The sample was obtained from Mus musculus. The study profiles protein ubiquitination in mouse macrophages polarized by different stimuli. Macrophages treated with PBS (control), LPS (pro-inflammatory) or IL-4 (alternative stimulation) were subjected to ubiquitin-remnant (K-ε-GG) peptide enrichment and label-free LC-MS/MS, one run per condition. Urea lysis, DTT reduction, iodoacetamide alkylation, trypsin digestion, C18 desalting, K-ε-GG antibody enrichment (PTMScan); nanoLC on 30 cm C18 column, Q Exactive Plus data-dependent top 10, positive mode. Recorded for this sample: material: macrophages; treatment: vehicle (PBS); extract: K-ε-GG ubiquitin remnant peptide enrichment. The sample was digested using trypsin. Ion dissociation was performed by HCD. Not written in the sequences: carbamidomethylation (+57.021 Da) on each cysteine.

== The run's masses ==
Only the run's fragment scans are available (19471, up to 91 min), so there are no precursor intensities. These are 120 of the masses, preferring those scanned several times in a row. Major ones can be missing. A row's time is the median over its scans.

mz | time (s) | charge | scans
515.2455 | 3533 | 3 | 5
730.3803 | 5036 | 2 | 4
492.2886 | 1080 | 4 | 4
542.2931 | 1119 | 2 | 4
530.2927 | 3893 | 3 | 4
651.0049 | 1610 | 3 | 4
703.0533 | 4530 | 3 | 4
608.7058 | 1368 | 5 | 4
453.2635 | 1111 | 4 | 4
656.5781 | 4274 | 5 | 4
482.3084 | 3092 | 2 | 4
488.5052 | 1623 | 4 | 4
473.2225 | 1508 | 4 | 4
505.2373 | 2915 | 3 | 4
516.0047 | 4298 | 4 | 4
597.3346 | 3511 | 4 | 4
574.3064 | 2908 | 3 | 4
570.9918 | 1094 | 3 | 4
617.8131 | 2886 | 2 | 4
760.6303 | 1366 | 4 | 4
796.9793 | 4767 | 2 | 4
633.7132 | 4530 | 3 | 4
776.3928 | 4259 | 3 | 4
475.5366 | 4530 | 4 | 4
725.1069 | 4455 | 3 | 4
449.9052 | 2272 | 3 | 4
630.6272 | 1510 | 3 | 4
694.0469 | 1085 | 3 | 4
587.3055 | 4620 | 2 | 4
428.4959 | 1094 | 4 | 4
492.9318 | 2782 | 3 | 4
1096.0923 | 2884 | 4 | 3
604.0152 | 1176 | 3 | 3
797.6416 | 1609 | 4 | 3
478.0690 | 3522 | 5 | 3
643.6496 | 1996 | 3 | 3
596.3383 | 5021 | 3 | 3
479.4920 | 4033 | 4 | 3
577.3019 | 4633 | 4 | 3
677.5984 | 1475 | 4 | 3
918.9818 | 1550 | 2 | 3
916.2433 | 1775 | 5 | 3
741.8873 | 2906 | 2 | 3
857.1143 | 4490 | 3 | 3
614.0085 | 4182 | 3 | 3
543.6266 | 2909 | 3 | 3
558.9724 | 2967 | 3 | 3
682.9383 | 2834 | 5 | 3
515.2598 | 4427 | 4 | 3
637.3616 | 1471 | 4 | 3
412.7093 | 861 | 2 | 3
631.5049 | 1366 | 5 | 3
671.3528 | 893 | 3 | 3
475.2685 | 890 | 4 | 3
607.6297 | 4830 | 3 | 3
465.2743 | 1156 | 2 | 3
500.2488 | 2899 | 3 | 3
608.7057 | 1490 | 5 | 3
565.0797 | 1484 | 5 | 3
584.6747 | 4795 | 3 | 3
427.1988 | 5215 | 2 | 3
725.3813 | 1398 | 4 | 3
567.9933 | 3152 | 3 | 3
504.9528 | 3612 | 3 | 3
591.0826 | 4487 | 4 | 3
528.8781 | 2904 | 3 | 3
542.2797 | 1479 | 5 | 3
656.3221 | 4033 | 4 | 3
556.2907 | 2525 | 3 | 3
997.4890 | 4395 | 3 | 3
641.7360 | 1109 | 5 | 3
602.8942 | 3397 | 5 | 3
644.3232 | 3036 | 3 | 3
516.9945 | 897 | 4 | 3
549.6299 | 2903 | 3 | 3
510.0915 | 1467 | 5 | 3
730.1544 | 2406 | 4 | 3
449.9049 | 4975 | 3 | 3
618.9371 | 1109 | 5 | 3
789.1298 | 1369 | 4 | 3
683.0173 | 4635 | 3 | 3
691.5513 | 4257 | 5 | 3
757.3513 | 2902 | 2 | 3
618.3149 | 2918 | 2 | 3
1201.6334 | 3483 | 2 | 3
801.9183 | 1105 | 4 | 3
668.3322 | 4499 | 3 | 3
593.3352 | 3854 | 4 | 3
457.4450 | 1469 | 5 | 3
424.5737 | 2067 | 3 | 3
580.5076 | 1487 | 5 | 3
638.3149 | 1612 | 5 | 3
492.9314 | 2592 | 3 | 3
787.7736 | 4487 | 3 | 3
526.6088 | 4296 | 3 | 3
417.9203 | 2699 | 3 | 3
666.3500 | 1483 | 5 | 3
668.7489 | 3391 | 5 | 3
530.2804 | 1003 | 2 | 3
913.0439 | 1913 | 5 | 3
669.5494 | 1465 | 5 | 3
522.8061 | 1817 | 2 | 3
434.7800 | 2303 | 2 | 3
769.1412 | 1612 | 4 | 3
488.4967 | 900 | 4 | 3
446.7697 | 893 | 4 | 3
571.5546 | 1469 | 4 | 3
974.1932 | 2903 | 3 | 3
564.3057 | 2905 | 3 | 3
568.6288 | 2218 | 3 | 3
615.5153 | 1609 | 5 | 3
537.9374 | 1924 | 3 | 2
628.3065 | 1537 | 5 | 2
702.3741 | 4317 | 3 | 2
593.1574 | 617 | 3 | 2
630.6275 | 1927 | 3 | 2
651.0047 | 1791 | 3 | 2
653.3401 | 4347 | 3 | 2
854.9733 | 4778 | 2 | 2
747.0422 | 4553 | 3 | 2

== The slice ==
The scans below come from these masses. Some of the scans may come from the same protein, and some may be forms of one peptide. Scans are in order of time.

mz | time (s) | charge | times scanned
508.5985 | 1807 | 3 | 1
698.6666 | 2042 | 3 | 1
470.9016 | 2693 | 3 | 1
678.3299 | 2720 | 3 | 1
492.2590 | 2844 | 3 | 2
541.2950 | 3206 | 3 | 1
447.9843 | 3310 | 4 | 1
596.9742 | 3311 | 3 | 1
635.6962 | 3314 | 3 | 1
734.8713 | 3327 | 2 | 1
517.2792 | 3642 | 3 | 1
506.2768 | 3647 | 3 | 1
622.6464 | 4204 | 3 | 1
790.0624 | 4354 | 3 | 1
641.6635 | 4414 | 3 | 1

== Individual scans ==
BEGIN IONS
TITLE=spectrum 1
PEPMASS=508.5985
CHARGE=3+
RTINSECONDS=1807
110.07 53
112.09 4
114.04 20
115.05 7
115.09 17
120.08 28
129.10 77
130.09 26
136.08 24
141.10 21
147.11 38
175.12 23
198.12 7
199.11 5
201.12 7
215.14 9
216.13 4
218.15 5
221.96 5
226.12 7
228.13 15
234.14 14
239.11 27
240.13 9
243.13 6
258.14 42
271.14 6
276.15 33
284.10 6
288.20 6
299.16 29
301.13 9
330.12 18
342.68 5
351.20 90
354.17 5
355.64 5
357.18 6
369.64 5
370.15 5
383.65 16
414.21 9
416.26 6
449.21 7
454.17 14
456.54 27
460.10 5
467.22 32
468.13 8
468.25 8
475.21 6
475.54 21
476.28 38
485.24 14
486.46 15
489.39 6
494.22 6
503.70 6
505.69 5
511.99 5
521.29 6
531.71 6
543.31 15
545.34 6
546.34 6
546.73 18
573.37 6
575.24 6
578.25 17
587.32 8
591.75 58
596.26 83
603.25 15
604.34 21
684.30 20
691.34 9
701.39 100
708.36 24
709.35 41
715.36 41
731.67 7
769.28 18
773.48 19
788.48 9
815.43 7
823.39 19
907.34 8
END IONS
Assigned peaks: 147.11 = y(1) | 234.14 = y(2) | 476.28 = y(3) | 604.34 = y(4) | 701.39 = y(5) | 351.20 = y(5)^2+ | 815.43 = y(6) | 239.11 = b(2) | 467.22 = b(4) | 596.26 = b(5) | 709.35 = b(6) | 823.39 = b(7) | 129.10 = y(1)-H2O | 130.09 = y(1)-NH3 | 216.13 = y(2)-H2O | 587.32 = y(4)-NH3 | 342.68 = y(5)-NH3^2+ | 449.21 = b(4)-H2O | 578.25 = b(5)-H2O | 691.34 = b(6)-H2O | 198.12 = internal PQ-CO | 215.14 = internal TL | 226.12 = internal PQ | 228.13 = internal LN | 243.13 = internal EL | 110.07 = imm. H
Proposed peptide: HTLDELNPQK[+114.0429]SK
Confidence: 99%

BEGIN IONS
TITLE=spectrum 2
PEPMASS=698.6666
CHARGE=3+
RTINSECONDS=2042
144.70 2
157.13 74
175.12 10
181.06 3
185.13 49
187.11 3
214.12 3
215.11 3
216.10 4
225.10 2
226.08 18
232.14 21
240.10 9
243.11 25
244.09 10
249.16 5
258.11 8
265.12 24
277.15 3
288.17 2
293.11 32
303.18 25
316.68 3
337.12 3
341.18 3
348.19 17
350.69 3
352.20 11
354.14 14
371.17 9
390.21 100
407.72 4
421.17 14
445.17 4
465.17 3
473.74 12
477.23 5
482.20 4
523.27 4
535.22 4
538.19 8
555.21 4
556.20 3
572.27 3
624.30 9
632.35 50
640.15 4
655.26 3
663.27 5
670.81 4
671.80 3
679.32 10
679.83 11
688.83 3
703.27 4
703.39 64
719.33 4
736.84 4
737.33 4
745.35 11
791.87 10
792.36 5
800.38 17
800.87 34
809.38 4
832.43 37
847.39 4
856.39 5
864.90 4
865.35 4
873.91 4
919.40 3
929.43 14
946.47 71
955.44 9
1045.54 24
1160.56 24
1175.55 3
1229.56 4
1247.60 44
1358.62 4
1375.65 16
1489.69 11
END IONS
Assigned peaks: 175.12 = y(1) | 232.14 = y(2) | 303.18 = y(3) | 390.21 = y(4) | 632.35 = y(5) | 316.68 = y(5)^2+ | 703.39 = y(6) | 352.20 = y(6)^2+ | 832.43 = y(7) | 946.47 = y(8) | 473.74 = y(8)^2+ | 1045.54 = y(9) | 523.27 = y(9)^2+ | 1160.56 = y(10) | 1247.60 = y(11) | 624.30 = y(11)^2+ | 1375.65 = y(12) | 1489.69 = y(13) | 745.35 = y(13)^2+ | 809.38 = y(14)^2+ | 873.91 = y(15)^2+ | 955.44 = y(16)^2+ | 185.13 = b(2) | 348.19 = b(3) | 477.23 = b(4) | 719.33 = b(6) | 847.39 = b(7) | 215.11 = y(2)-NH3 | 407.72 = y(7)-H2O^2+ | 929.43 = y(8)-NH3 | 572.27 = y(10)-NH3^2+ | 1358.62 = y(12)-NH3 | 679.32 = y(12)-H2O^2+ | 679.83 = y(12)-NH3^2+ | 736.84 = y(13)-NH3^2+ | 800.38 = y(14)-H2O^2+ | 800.87 = y(14)-NH3^2+ | 864.90 = y(15)-H2O^2+ | 157.13 = a(2) | 214.12 = internal VN | 216.10 = internal QS | 226.08 = internal NE-H2O | 240.10 = internal EQ-H2O | 243.11 = internal QN | 244.09 = internal NE | 249.16 = internal LY-CO | 258.11 = internal EQ | 265.12 = internal YE-CO | 277.15 = internal LY | 293.11 = internal YE | 371.17 = internal QNQ | 421.17 = internal YEQ | 445.17 = internal NQSD | 535.22 = internal YEQN
Proposed peptide: ALYEQNQSDVNEAK[+114.0429]SAGR
Confidence: 99%

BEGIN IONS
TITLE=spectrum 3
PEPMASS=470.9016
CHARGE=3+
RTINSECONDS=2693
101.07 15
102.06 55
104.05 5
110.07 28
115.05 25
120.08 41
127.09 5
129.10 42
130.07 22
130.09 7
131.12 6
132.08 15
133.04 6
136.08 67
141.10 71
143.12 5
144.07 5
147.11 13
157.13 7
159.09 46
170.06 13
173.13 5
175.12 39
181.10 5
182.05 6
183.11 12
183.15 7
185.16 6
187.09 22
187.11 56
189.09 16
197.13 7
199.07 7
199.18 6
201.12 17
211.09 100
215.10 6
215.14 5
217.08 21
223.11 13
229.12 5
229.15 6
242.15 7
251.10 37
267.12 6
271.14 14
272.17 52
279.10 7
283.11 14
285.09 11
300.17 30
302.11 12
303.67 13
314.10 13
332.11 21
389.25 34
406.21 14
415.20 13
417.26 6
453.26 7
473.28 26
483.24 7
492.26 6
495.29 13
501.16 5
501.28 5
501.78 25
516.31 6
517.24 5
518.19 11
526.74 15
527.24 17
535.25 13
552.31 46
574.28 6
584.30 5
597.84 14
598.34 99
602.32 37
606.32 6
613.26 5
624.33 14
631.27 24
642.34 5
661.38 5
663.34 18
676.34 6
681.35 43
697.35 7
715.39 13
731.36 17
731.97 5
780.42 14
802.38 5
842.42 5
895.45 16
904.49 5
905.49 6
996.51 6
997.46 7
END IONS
Assigned peaks: 147.11 = y(1) | 389.25 = y(2) | 552.31 = y(3) | 681.35 = y(4) | 780.42 = y(5) | 895.45 = y(6) | 996.51 = y(7) | 300.17 = b(2) | 415.20 = b(3) | 631.27 = b(5) | 129.10 = y(1)-H2O | 130.09 = y(1)-NH3 | 663.34 = y(4)-H2O | 613.26 = b(5)-H2O | 272.17 = a(2) | 314.10 = internal DTD-H2O | 332.11 = internal DTD | 517.24 = internal EYK[+114.0429]-H2O | 518.19 = internal WDTD | 535.25 = internal EYK[+114.0429] | 102.06 = imm. E | 136.08 = imm. Y | 159.09 = imm. W
Proposed peptide: LWDTDVEYK[+114.0429]K
Confidence: 99%

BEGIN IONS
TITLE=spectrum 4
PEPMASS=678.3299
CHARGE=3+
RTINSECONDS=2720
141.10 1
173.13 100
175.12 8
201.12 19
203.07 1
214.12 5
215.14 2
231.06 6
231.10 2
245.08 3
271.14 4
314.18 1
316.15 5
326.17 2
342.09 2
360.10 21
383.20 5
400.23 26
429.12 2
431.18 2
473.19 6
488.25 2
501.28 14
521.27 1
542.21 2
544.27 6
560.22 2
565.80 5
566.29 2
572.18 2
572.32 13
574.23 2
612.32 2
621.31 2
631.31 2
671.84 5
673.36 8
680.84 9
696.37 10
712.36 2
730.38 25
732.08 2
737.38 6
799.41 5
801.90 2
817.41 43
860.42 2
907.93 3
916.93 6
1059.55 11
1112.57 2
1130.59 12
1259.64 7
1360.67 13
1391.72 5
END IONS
Assigned peaks: 175.12 = y(1) | 400.23 = y(3) | 501.28 = y(4) | 572.32 = y(5) | 673.36 = y(6) | 730.38 = y(7) | 817.41 = y(8) | 1059.55 = y(9) | 1130.59 = y(10) | 565.80 = y(10)^2+ | 1259.64 = y(11) | 1360.67 = y(12) | 680.84 = y(12)^2+ | 737.38 = y(13)^2+ | 801.90 = y(14)^2+ | 916.93 = y(16)^2+ | 201.12 = b(2) | 316.15 = b(3) | 431.18 = b(4) | 560.22 = b(5) | 383.20 = y(3)-NH3 | 712.36 = y(7)-H2O | 799.41 = y(8)-H2O | 521.27 = y(9)-H2O^2+ | 1112.57 = y(10)-H2O | 621.31 = y(11)-H2O^2+ | 671.84 = y(12)-H2O^2+ | 907.93 = y(16)-H2O^2+ | 542.21 = b(5)-H2O | 173.13 = a(2) | 203.07 = internal DD-CO | 215.14 = internal IT | 231.06 = internal DD | 231.10 = internal TE | 245.08 = internal DE | 314.18 = internal AK[+114.0429] | 342.09 = internal DDE-H2O | 360.10 = internal DDE | 473.19 = internal IDDE | 544.27 = internal TEAK[+114.0429]
Proposed peptide: SIDDEITEAK[+114.0429]SGTATPQR
Confidence: 99%

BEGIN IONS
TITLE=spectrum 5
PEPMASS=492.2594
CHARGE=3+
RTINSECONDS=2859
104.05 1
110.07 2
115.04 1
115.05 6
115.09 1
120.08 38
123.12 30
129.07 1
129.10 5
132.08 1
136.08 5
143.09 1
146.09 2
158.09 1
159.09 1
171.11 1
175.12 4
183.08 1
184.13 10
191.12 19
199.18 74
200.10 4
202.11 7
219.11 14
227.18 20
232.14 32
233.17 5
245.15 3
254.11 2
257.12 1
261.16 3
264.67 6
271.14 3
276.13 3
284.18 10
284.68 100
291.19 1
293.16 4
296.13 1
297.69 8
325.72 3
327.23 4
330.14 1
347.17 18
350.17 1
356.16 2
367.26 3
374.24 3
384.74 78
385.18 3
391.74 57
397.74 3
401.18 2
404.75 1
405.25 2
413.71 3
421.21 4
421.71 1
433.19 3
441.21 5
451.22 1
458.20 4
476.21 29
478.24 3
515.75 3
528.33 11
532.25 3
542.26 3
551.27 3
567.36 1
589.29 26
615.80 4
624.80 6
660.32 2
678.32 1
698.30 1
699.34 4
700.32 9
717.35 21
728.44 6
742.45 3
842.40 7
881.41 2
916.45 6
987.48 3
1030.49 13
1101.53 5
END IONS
Assigned peaks: none
Proposed peptide: unassigned

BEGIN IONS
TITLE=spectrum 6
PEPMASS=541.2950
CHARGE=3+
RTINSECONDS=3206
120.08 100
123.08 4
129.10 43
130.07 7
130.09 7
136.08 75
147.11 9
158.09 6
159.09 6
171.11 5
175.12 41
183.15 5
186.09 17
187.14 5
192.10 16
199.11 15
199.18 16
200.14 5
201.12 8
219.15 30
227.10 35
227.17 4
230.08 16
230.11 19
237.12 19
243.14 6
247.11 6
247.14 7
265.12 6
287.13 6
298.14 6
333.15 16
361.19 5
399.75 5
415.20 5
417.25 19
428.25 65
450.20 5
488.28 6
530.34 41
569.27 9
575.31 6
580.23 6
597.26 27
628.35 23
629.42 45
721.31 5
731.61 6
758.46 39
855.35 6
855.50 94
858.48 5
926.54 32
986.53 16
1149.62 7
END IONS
Assigned peaks: 175.12 = y(1) | 417.25 = y(2) | 530.34 = y(3) | 629.42 = y(4) | 758.46 = y(5) | 855.50 = y(6) | 428.25 = y(6)^2+ | 926.54 = y(7) | 265.12 = b(2) | 450.20 = b(4) | 597.26 = b(5) | 158.09 = y(1)-NH3 | 247.11 = b(2)-H2O | 580.23 = b(5)-NH3 | 237.12 = a(2) | 569.27 = a(5) | 171.11 = internal VA | 186.09 = internal AN | 199.11 = internal PE-CO | 219.15 = internal FV-CO | 227.10 = internal PE | 247.14 = internal FV | 287.13 = internal TAN | 298.14 = internal APE | 333.15 = internal ANF | 361.19 = internal NFV | 120.08 = imm. F | 136.08 = imm. Y
Proposed peptide: YTANFVAPEVLK[+114.0429]R
Confidence: 99%

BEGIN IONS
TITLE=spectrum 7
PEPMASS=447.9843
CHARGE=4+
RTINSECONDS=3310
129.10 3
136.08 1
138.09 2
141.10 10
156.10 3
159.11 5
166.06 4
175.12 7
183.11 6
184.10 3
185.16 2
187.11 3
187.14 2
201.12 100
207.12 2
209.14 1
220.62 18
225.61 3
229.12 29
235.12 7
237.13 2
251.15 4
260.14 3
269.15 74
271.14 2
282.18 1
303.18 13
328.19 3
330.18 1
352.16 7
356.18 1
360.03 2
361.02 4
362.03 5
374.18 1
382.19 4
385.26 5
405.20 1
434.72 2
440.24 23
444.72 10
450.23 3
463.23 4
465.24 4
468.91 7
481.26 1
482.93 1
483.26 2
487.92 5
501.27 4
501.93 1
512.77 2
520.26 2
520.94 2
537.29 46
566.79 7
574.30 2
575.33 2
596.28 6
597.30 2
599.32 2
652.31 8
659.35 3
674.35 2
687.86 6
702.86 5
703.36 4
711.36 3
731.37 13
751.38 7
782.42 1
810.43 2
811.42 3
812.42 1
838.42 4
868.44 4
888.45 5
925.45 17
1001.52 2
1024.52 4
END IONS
Assigned peaks: 175.12 = y(1) | 303.18 = y(2) | 440.24 = y(3) | 220.62 = y(3)^2+ | 537.29 = y(4) | 269.15 = y(4)^2+ | 652.31 = y(5) | 751.38 = y(6) | 888.45 = y(7) | 444.72 = y(7)^2+ | 1001.52 = y(8) | 501.27 = y(8)^2+ | 566.79 = y(9)^2+ | 687.86 = y(10)^2+ | 731.37 = y(11)^2+ | 487.92 = y(11)^3+ | 520.94 = y(12)^3+ | 229.12 = b(2) | 328.19 = b(3) | 520.26 = y(4)-NH3 | 201.12 = a(2) | 159.11 = internal VS-CO | 187.11 = internal VS | 207.12 = internal PH-CO | 209.14 = internal HV-CO | 235.12 = internal PH | 237.13 = internal HV | 251.15 = internal LH | 330.18 = internal SK[+114.0429] | 352.16 = internal HVD | 374.18 = internal K[+114.0429]M | 382.19 = internal MLH | 465.24 = internal LHVD | 481.26 = internal MLHV | 574.30 = internal SK[+114.0429]ML
Proposed peptide: DLVSK[+114.0429]MLHVDPHQR
Confidence: 99%

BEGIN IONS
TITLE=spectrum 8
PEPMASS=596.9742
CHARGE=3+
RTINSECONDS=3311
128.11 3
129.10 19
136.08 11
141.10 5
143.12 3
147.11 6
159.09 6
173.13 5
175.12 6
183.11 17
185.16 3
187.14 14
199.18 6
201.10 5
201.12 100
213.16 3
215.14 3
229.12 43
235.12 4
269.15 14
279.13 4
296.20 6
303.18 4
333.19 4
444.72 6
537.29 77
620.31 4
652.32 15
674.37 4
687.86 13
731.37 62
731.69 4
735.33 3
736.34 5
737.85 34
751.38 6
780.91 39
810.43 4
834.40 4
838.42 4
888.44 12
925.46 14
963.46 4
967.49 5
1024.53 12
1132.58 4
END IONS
The same neutral mass as scan 7, at another charge and at about the same time. The peaks in common include scan 7's y(4), y(4)^2+, y(5), y(6), y(7), y(7)^2+, y(10)^2+ and y(11)^2+.
Assigned peaks: 175.12 = y(1) | 303.18 = y(2) | 537.29 = y(4) | 269.15 = y(4)^2+ | 652.32 = y(5) | 751.38 = y(6) | 888.44 = y(7) | 444.72 = y(7)^2+ | 1132.58 = y(9) | 687.86 = y(10)^2+ | 731.37 = y(11)^2+ | 780.91 = y(12)^2+ | 229.12 = b(2) | 201.12 = a(2) | 185.16 = internal LV-CO | 213.16 = internal LV | 235.12 = internal PH
Proposed peptide: DLVSK[+114.0429]MLHVDPHQR
Confidence: 99%

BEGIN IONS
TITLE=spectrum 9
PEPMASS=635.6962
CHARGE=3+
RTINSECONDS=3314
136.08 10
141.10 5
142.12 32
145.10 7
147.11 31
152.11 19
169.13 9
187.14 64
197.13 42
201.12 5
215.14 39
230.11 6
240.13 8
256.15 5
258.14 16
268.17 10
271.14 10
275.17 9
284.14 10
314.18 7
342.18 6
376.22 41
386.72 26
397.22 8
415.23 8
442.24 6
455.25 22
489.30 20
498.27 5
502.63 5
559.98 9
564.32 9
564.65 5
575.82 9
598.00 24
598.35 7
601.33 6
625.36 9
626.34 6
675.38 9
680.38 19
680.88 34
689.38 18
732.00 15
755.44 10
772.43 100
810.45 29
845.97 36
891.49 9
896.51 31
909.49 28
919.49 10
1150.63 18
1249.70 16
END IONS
Assigned peaks: 147.11 = y(1) | 275.17 = y(2) | 376.22 = y(3) | 489.30 = y(4) | 675.38 = y(5) | 772.43 = y(6) | 386.72 = y(6)^2+ | 909.49 = y(7) | 455.25 = y(7)^2+ | 1150.63 = y(9) | 575.82 = y(9)^2+ | 1249.70 = y(10) | 625.36 = y(10)^2+ | 689.38 = y(11)^2+ | 810.45 = y(12)^2+ | 845.97 = y(13)^2+ | 564.32 = y(13)^3+ | 598.00 = y(14)^3+ | 215.14 = b(2) | 755.44 = b(6) | 258.14 = y(2)-NH3 | 891.49 = y(7)-H2O | 680.38 = y(11)-H2O^2+ | 680.88 = y(11)-NH3^2+ | 197.13 = b(2)-H2O | 268.17 = b(3)-H2O | 256.15 = b(4)-NH3^2+ | 187.14 = a(2) | 230.11 = internal TQ | 284.14 = internal PW | 314.18 = internal AK[+114.0429] | 397.22 = internal PWI | 415.23 = internal TAK[+114.0429] | 442.24 = internal AK[+114.0429]Q | 498.27 = internal PWIT
Proposed peptide: LTAK[+114.0429]QVLQHPWITQK
Confidence: 99%

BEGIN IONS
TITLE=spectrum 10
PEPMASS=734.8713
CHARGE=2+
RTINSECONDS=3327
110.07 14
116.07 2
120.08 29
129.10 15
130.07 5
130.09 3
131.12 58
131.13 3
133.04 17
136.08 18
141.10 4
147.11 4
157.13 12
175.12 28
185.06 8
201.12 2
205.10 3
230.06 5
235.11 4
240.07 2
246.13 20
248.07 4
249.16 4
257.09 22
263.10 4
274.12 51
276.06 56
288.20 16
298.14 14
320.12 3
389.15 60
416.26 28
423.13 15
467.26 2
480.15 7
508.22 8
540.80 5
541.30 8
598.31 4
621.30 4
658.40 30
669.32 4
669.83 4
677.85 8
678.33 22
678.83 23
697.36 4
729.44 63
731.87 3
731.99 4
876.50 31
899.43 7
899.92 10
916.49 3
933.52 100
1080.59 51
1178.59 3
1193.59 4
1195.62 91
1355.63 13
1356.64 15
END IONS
Assigned peaks: 175.12 = y(1) | 288.20 = y(2) | 416.26 = y(3) | 658.40 = y(4) | 729.44 = y(5) | 876.50 = y(6) | 933.52 = y(7) | 467.26 = y(7)^2+ | 1080.59 = y(8) | 540.80 = y(8)^2+ | 1195.62 = y(9) | 598.31 = y(9)^2+ | 678.33 = y(10)^2+ | 274.12 = b(2) | 389.15 = b(3) | 916.49 = y(7)-NH3 | 1178.59 = y(9)-NH3 | 669.32 = y(10)-H2O^2+ | 246.13 = a(2) | 205.10 = internal FG | 235.11 = internal DF-CO | 248.07 = internal CD-CO | 263.10 = internal DF | 276.06 = internal CD | 320.12 = internal DFG | 423.13 = internal CDF | 480.15 = internal CDFG | 120.08 = imm. F | 133.04 = imm. C(cam) | 669.83 = y(10)-H2O^2+ isotope | 678.83 = y(10)^2+ isotope
Proposed peptide: ICDFGFAK[+114.0429]QLR
Confidence: 99%

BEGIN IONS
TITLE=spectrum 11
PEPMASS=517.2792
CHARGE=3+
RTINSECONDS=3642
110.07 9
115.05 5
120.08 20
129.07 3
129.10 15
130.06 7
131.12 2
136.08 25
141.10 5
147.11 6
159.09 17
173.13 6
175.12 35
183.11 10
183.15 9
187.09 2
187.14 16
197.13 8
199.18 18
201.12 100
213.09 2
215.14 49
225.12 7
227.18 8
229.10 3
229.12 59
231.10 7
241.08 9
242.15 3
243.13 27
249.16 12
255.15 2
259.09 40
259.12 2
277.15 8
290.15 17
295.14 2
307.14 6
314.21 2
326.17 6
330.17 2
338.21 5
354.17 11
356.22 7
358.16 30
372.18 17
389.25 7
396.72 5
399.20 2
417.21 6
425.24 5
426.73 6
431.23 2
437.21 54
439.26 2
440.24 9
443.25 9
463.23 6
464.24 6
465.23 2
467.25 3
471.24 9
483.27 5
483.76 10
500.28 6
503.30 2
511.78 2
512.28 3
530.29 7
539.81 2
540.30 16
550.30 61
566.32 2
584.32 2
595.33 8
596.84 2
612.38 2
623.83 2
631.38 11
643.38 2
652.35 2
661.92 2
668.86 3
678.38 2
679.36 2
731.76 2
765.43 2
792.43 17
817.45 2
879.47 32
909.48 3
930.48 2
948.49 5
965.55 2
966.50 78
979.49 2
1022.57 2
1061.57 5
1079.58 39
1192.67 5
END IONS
Assigned peaks: 175.12 = y(1) | 290.15 = y(2) | 437.21 = y(3) | 550.30 = y(4) | 792.43 = y(5) | 396.72 = y(5)^2+ | 879.47 = y(6) | 440.24 = y(6)^2+ | 966.50 = y(7) | 483.76 = y(7)^2+ | 1079.58 = y(8) | 540.30 = y(8)^2+ | 1192.67 = y(9) | 596.84 = y(9)^2+ | 229.12 = b(2) | 358.16 = b(3) | 471.24 = b(4) | 431.23 = y(6)-H2O^2+ | 948.49 = y(7)-H2O | 1061.57 = y(8)-H2O | 652.35 = y(10)-H2O^2+ | 566.32 = b(5)-H2O | 201.12 = a(2) | 443.25 = a(4) | 199.18 = internal IL-CO | 215.14 = internal EI-CO | 225.12 = internal EI-H2O | 227.18 = internal IL | 231.10 = internal EE-CO | 241.08 = internal EE-H2O | 243.13 = internal EI | 259.09 = internal EE | 314.21 = internal ILS | 354.17 = internal EEI-H2O | 372.18 = internal EEI | 399.20 = internal SSK[+114.0429]-H2O | 417.21 = internal SSK[+114.0429] | 503.30 = internal K[+114.0429]LF | 530.29 = internal LSSK[+114.0429] | 120.08 = imm. F
Proposed peptide: VEEILSSK[+114.0429]LFDR
Confidence: 99%

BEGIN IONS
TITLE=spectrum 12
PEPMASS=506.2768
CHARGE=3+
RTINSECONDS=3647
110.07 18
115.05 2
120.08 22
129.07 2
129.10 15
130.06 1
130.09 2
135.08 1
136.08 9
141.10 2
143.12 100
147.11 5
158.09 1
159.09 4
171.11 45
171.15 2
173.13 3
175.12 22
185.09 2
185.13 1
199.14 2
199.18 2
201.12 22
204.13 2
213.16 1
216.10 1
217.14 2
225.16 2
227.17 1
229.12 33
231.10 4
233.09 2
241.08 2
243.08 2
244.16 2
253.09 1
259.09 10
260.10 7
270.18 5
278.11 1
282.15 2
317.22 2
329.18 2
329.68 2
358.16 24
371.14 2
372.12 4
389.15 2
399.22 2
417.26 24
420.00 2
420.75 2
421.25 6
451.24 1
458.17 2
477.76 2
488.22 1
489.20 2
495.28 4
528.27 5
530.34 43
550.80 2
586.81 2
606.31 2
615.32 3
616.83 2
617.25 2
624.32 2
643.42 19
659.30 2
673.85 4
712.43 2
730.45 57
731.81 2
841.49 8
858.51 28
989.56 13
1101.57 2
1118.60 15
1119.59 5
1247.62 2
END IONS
Assigned peaks: 175.12 = y(1) | 417.26 = y(2) | 530.34 = y(3) | 643.42 = y(4) | 730.45 = y(5) | 858.51 = y(6) | 989.56 = y(7) | 495.28 = y(7)^2+ | 1118.60 = y(8) | 673.85 = y(10)^2+ | 171.11 = b(2) | 270.18 = b(3) | 399.22 = b(4) | 528.27 = b(5) | 659.30 = b(6) | 158.09 = y(1)-NH3 | 841.49 = y(6)-NH3 | 420.75 = y(6)-H2O^2+ | 421.25 = y(6)-NH3^2+ | 1101.57 = y(8)-NH3 | 550.80 = y(8)-H2O^2+ | 615.32 = y(9)-H2O^2+ | 143.12 = a(2) | 171.15 = internal VV-CO | 173.13 = internal SL-CO | 199.14 = internal VV | 199.18 = internal LL-CO | 201.12 = internal SL | 216.10 = internal QS | 227.17 = internal LL | 229.12 = internal VE | 231.10 = internal EE-CO | 241.08 = internal EE-H2O | 259.09 = internal EE | 260.10 = internal MQ | 329.18 = internal QSL | 358.16 = internal VEE | 371.14 = internal EMQ-H2O | 389.15 = internal EMQ | 489.20 = internal VEEM
Proposed peptide: AVVEEMQSLLK[+114.0429]R
Confidence: 99%

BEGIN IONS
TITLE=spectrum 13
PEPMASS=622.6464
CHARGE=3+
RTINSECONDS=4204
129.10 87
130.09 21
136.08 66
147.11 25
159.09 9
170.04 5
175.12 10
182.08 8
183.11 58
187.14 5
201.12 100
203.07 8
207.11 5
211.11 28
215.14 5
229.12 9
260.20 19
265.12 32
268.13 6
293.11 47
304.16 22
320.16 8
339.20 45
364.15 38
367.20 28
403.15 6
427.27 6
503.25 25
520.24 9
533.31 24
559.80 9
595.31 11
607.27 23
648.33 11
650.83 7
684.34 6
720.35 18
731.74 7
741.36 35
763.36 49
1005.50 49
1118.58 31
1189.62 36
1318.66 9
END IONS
Assigned peaks: 147.11 = y(1) | 260.20 = y(2) | 533.31 = y(4) | 648.33 = y(5) | 763.36 = y(6) | 1005.50 = y(7) | 503.25 = y(7)^2+ | 1118.58 = y(8) | 559.80 = y(8)^2+ | 1189.62 = y(9) | 595.31 = y(9)^2+ | 1318.66 = y(10) | 741.36 = y(11)^2+ | 229.12 = b(2) | 129.10 = y(1)-H2O | 130.09 = y(1)-NH3 | 650.83 = y(10)-H2O^2+ | 211.11 = b(2)-H2O | 268.13 = b(3)-H2O | 367.20 = b(4)-H2O | 201.12 = a(2) | 203.07 = internal DS | 265.12 = internal YE-CO | 293.11 = internal YE | 320.16 = internal GVY | 364.15 = internal YEA | 427.27 = internal ALK[+114.0429] | 136.08 = imm. Y | 159.09 = imm. W
Proposed peptide: EVGVYEALK[+114.0429]DDSWLK
Confidence: 99%

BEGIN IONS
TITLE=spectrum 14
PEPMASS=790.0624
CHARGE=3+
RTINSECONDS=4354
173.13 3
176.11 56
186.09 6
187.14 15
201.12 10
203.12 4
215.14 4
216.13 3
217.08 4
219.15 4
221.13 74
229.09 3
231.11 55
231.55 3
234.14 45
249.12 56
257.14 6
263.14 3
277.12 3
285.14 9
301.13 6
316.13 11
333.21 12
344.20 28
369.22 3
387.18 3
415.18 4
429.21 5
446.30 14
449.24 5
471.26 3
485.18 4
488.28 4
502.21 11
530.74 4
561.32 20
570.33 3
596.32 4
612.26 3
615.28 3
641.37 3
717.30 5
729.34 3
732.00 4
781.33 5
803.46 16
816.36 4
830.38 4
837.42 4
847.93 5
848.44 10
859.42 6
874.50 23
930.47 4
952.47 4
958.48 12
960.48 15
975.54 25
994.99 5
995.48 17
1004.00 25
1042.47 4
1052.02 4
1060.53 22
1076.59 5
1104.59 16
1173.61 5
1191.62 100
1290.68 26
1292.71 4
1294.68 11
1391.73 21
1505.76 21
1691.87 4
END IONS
Assigned peaks: 234.14 = y(2) | 333.21 = y(3) | 446.30 = y(4) | 561.32 = y(5) | 803.46 = y(6) | 874.50 = y(7) | 975.54 = y(8) | 488.28 = y(8)^2+ | 1104.59 = y(9) | 1191.62 = y(10) | 596.32 = y(10)^2+ | 1290.68 = y(11) | 1391.73 = y(12) | 1505.76 = y(13) | 1691.87 = y(14) | 960.48 = y(17)^2+ | 1004.00 = y(18)^2+ | 1060.53 = y(19)^2+ | 249.12 = b(2) | 449.24 = b(4) | 216.13 = y(2)-H2O | 215.14 = y(4)-NH3^2+ | 1173.61 = y(10)-H2O | 837.42 = y(14)-H2O^2+ | 994.99 = y(18)-H2O^2+ | 995.48 = y(18)-NH3^2+ | 1052.02 = y(19)-NH3^2+ | 231.11 = b(2)-H2O | 344.20 = b(3)-H2O | 221.13 = a(2) | 173.13 = internal LS-CO | 201.12 = internal LS | 217.08 = internal SE | 229.09 = internal GGN | 301.13 = internal NW | 316.13 = internal SGGN | 415.18 = internal NWN | 429.21 = internal AK[+114.0429]D | 471.26 = internal K[+114.0429]DL
Proposed peptide: FTLSGGNWNTVSETAK[+114.0429]DLVSK
Confidence: 99%

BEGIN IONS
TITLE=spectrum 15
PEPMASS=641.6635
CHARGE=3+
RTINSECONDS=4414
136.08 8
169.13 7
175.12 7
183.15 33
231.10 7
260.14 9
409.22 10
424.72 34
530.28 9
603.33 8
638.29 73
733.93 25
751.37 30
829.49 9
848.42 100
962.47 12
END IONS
Assigned peaks: 175.12 = y(1) | 409.22 = y(3) | 638.29 = y(5) | 751.37 = y(6) | 848.42 = y(7) | 424.72 = y(7)^2+ | 530.28 = b(3) | 962.47 = b(7) | 260.14 = a(2)
Proposed peptide: TWK[+114.0429]FVEGLPINDFSR
Confidence: 99%

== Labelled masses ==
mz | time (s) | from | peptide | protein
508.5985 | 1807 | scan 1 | HTLDELNPQK[+114.0429]SK | Prkaa1
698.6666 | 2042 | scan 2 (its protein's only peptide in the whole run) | ALYEQNQSDVNEAK[+114.0429]SAGR | Gins1 (rests on one peptide)
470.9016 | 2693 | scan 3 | LWDTDVEYK[+114.0429]K | Tbl2
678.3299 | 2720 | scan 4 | SIDDEITEAK[+114.0429]SGTATPQR | Prkaa1
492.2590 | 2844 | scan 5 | unlabelled | -
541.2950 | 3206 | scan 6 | YTANFVAPEVLK[+114.0429]R | Rps6ka1 (or a close relative)
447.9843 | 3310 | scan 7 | DLVSK[+114.0429]MLHVDPHQR | Rps6ka1 (or a close relative)
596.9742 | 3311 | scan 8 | DLVSK[+114.0429]MLHVDPHQR | Rps6ka1 (or a close relative)
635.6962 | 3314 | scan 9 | LTAK[+114.0429]QVLQHPWITQK | Rps6ka1
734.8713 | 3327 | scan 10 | ICDFGFAK[+114.0429]QLR | Rps6ka1 (or a close relative)
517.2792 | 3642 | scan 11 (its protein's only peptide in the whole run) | VEEILSSK[+114.0429]LFDR | Far1 (rests on one peptide)
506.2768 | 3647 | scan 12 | AVVEEMQSLLK[+114.0429]R | Tbl2
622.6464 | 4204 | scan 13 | EVGVYEALK[+114.0429]DDSWLK | Mdh1
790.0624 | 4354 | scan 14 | FTLSGGNWNTVSETAK[+114.0429]DLVSK | Rps6ka1
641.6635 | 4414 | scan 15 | TWK[+114.0429]FVEGLPINDFSR | Mdh1

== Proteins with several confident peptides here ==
- Scans 1 and 4: 2 peptides of 5'-AMP-activated protein kinase catalytic subunit alpha-1 (Prkaa1, Q5EG47). These scans cover residues 387-398 and 476-493 of its 559 residues.
- Scans 3 and 12: 2 peptides of Transducin beta-like protein 2 (Tbl2, Q9R099). These scans cover residues 301-310 and 402-413 of its 442 residues.
- Scans 6, 7, 8, 9, 10 and 14: 5 peptides of Ribosomal protein S6 kinase alpha-1 (Rps6ka1, P18653). These scans cover residues 544-554, 565-577 and 623-667 of its 724 residues. 3 of the peptides could also come from a close relative.
- Scans 13 and 15: 2 peptides of Malate dehydrogenase, cytoplasmic (Mdh1, P14152). These scans cover residues 206-220 and 296-310 of its 334 residues.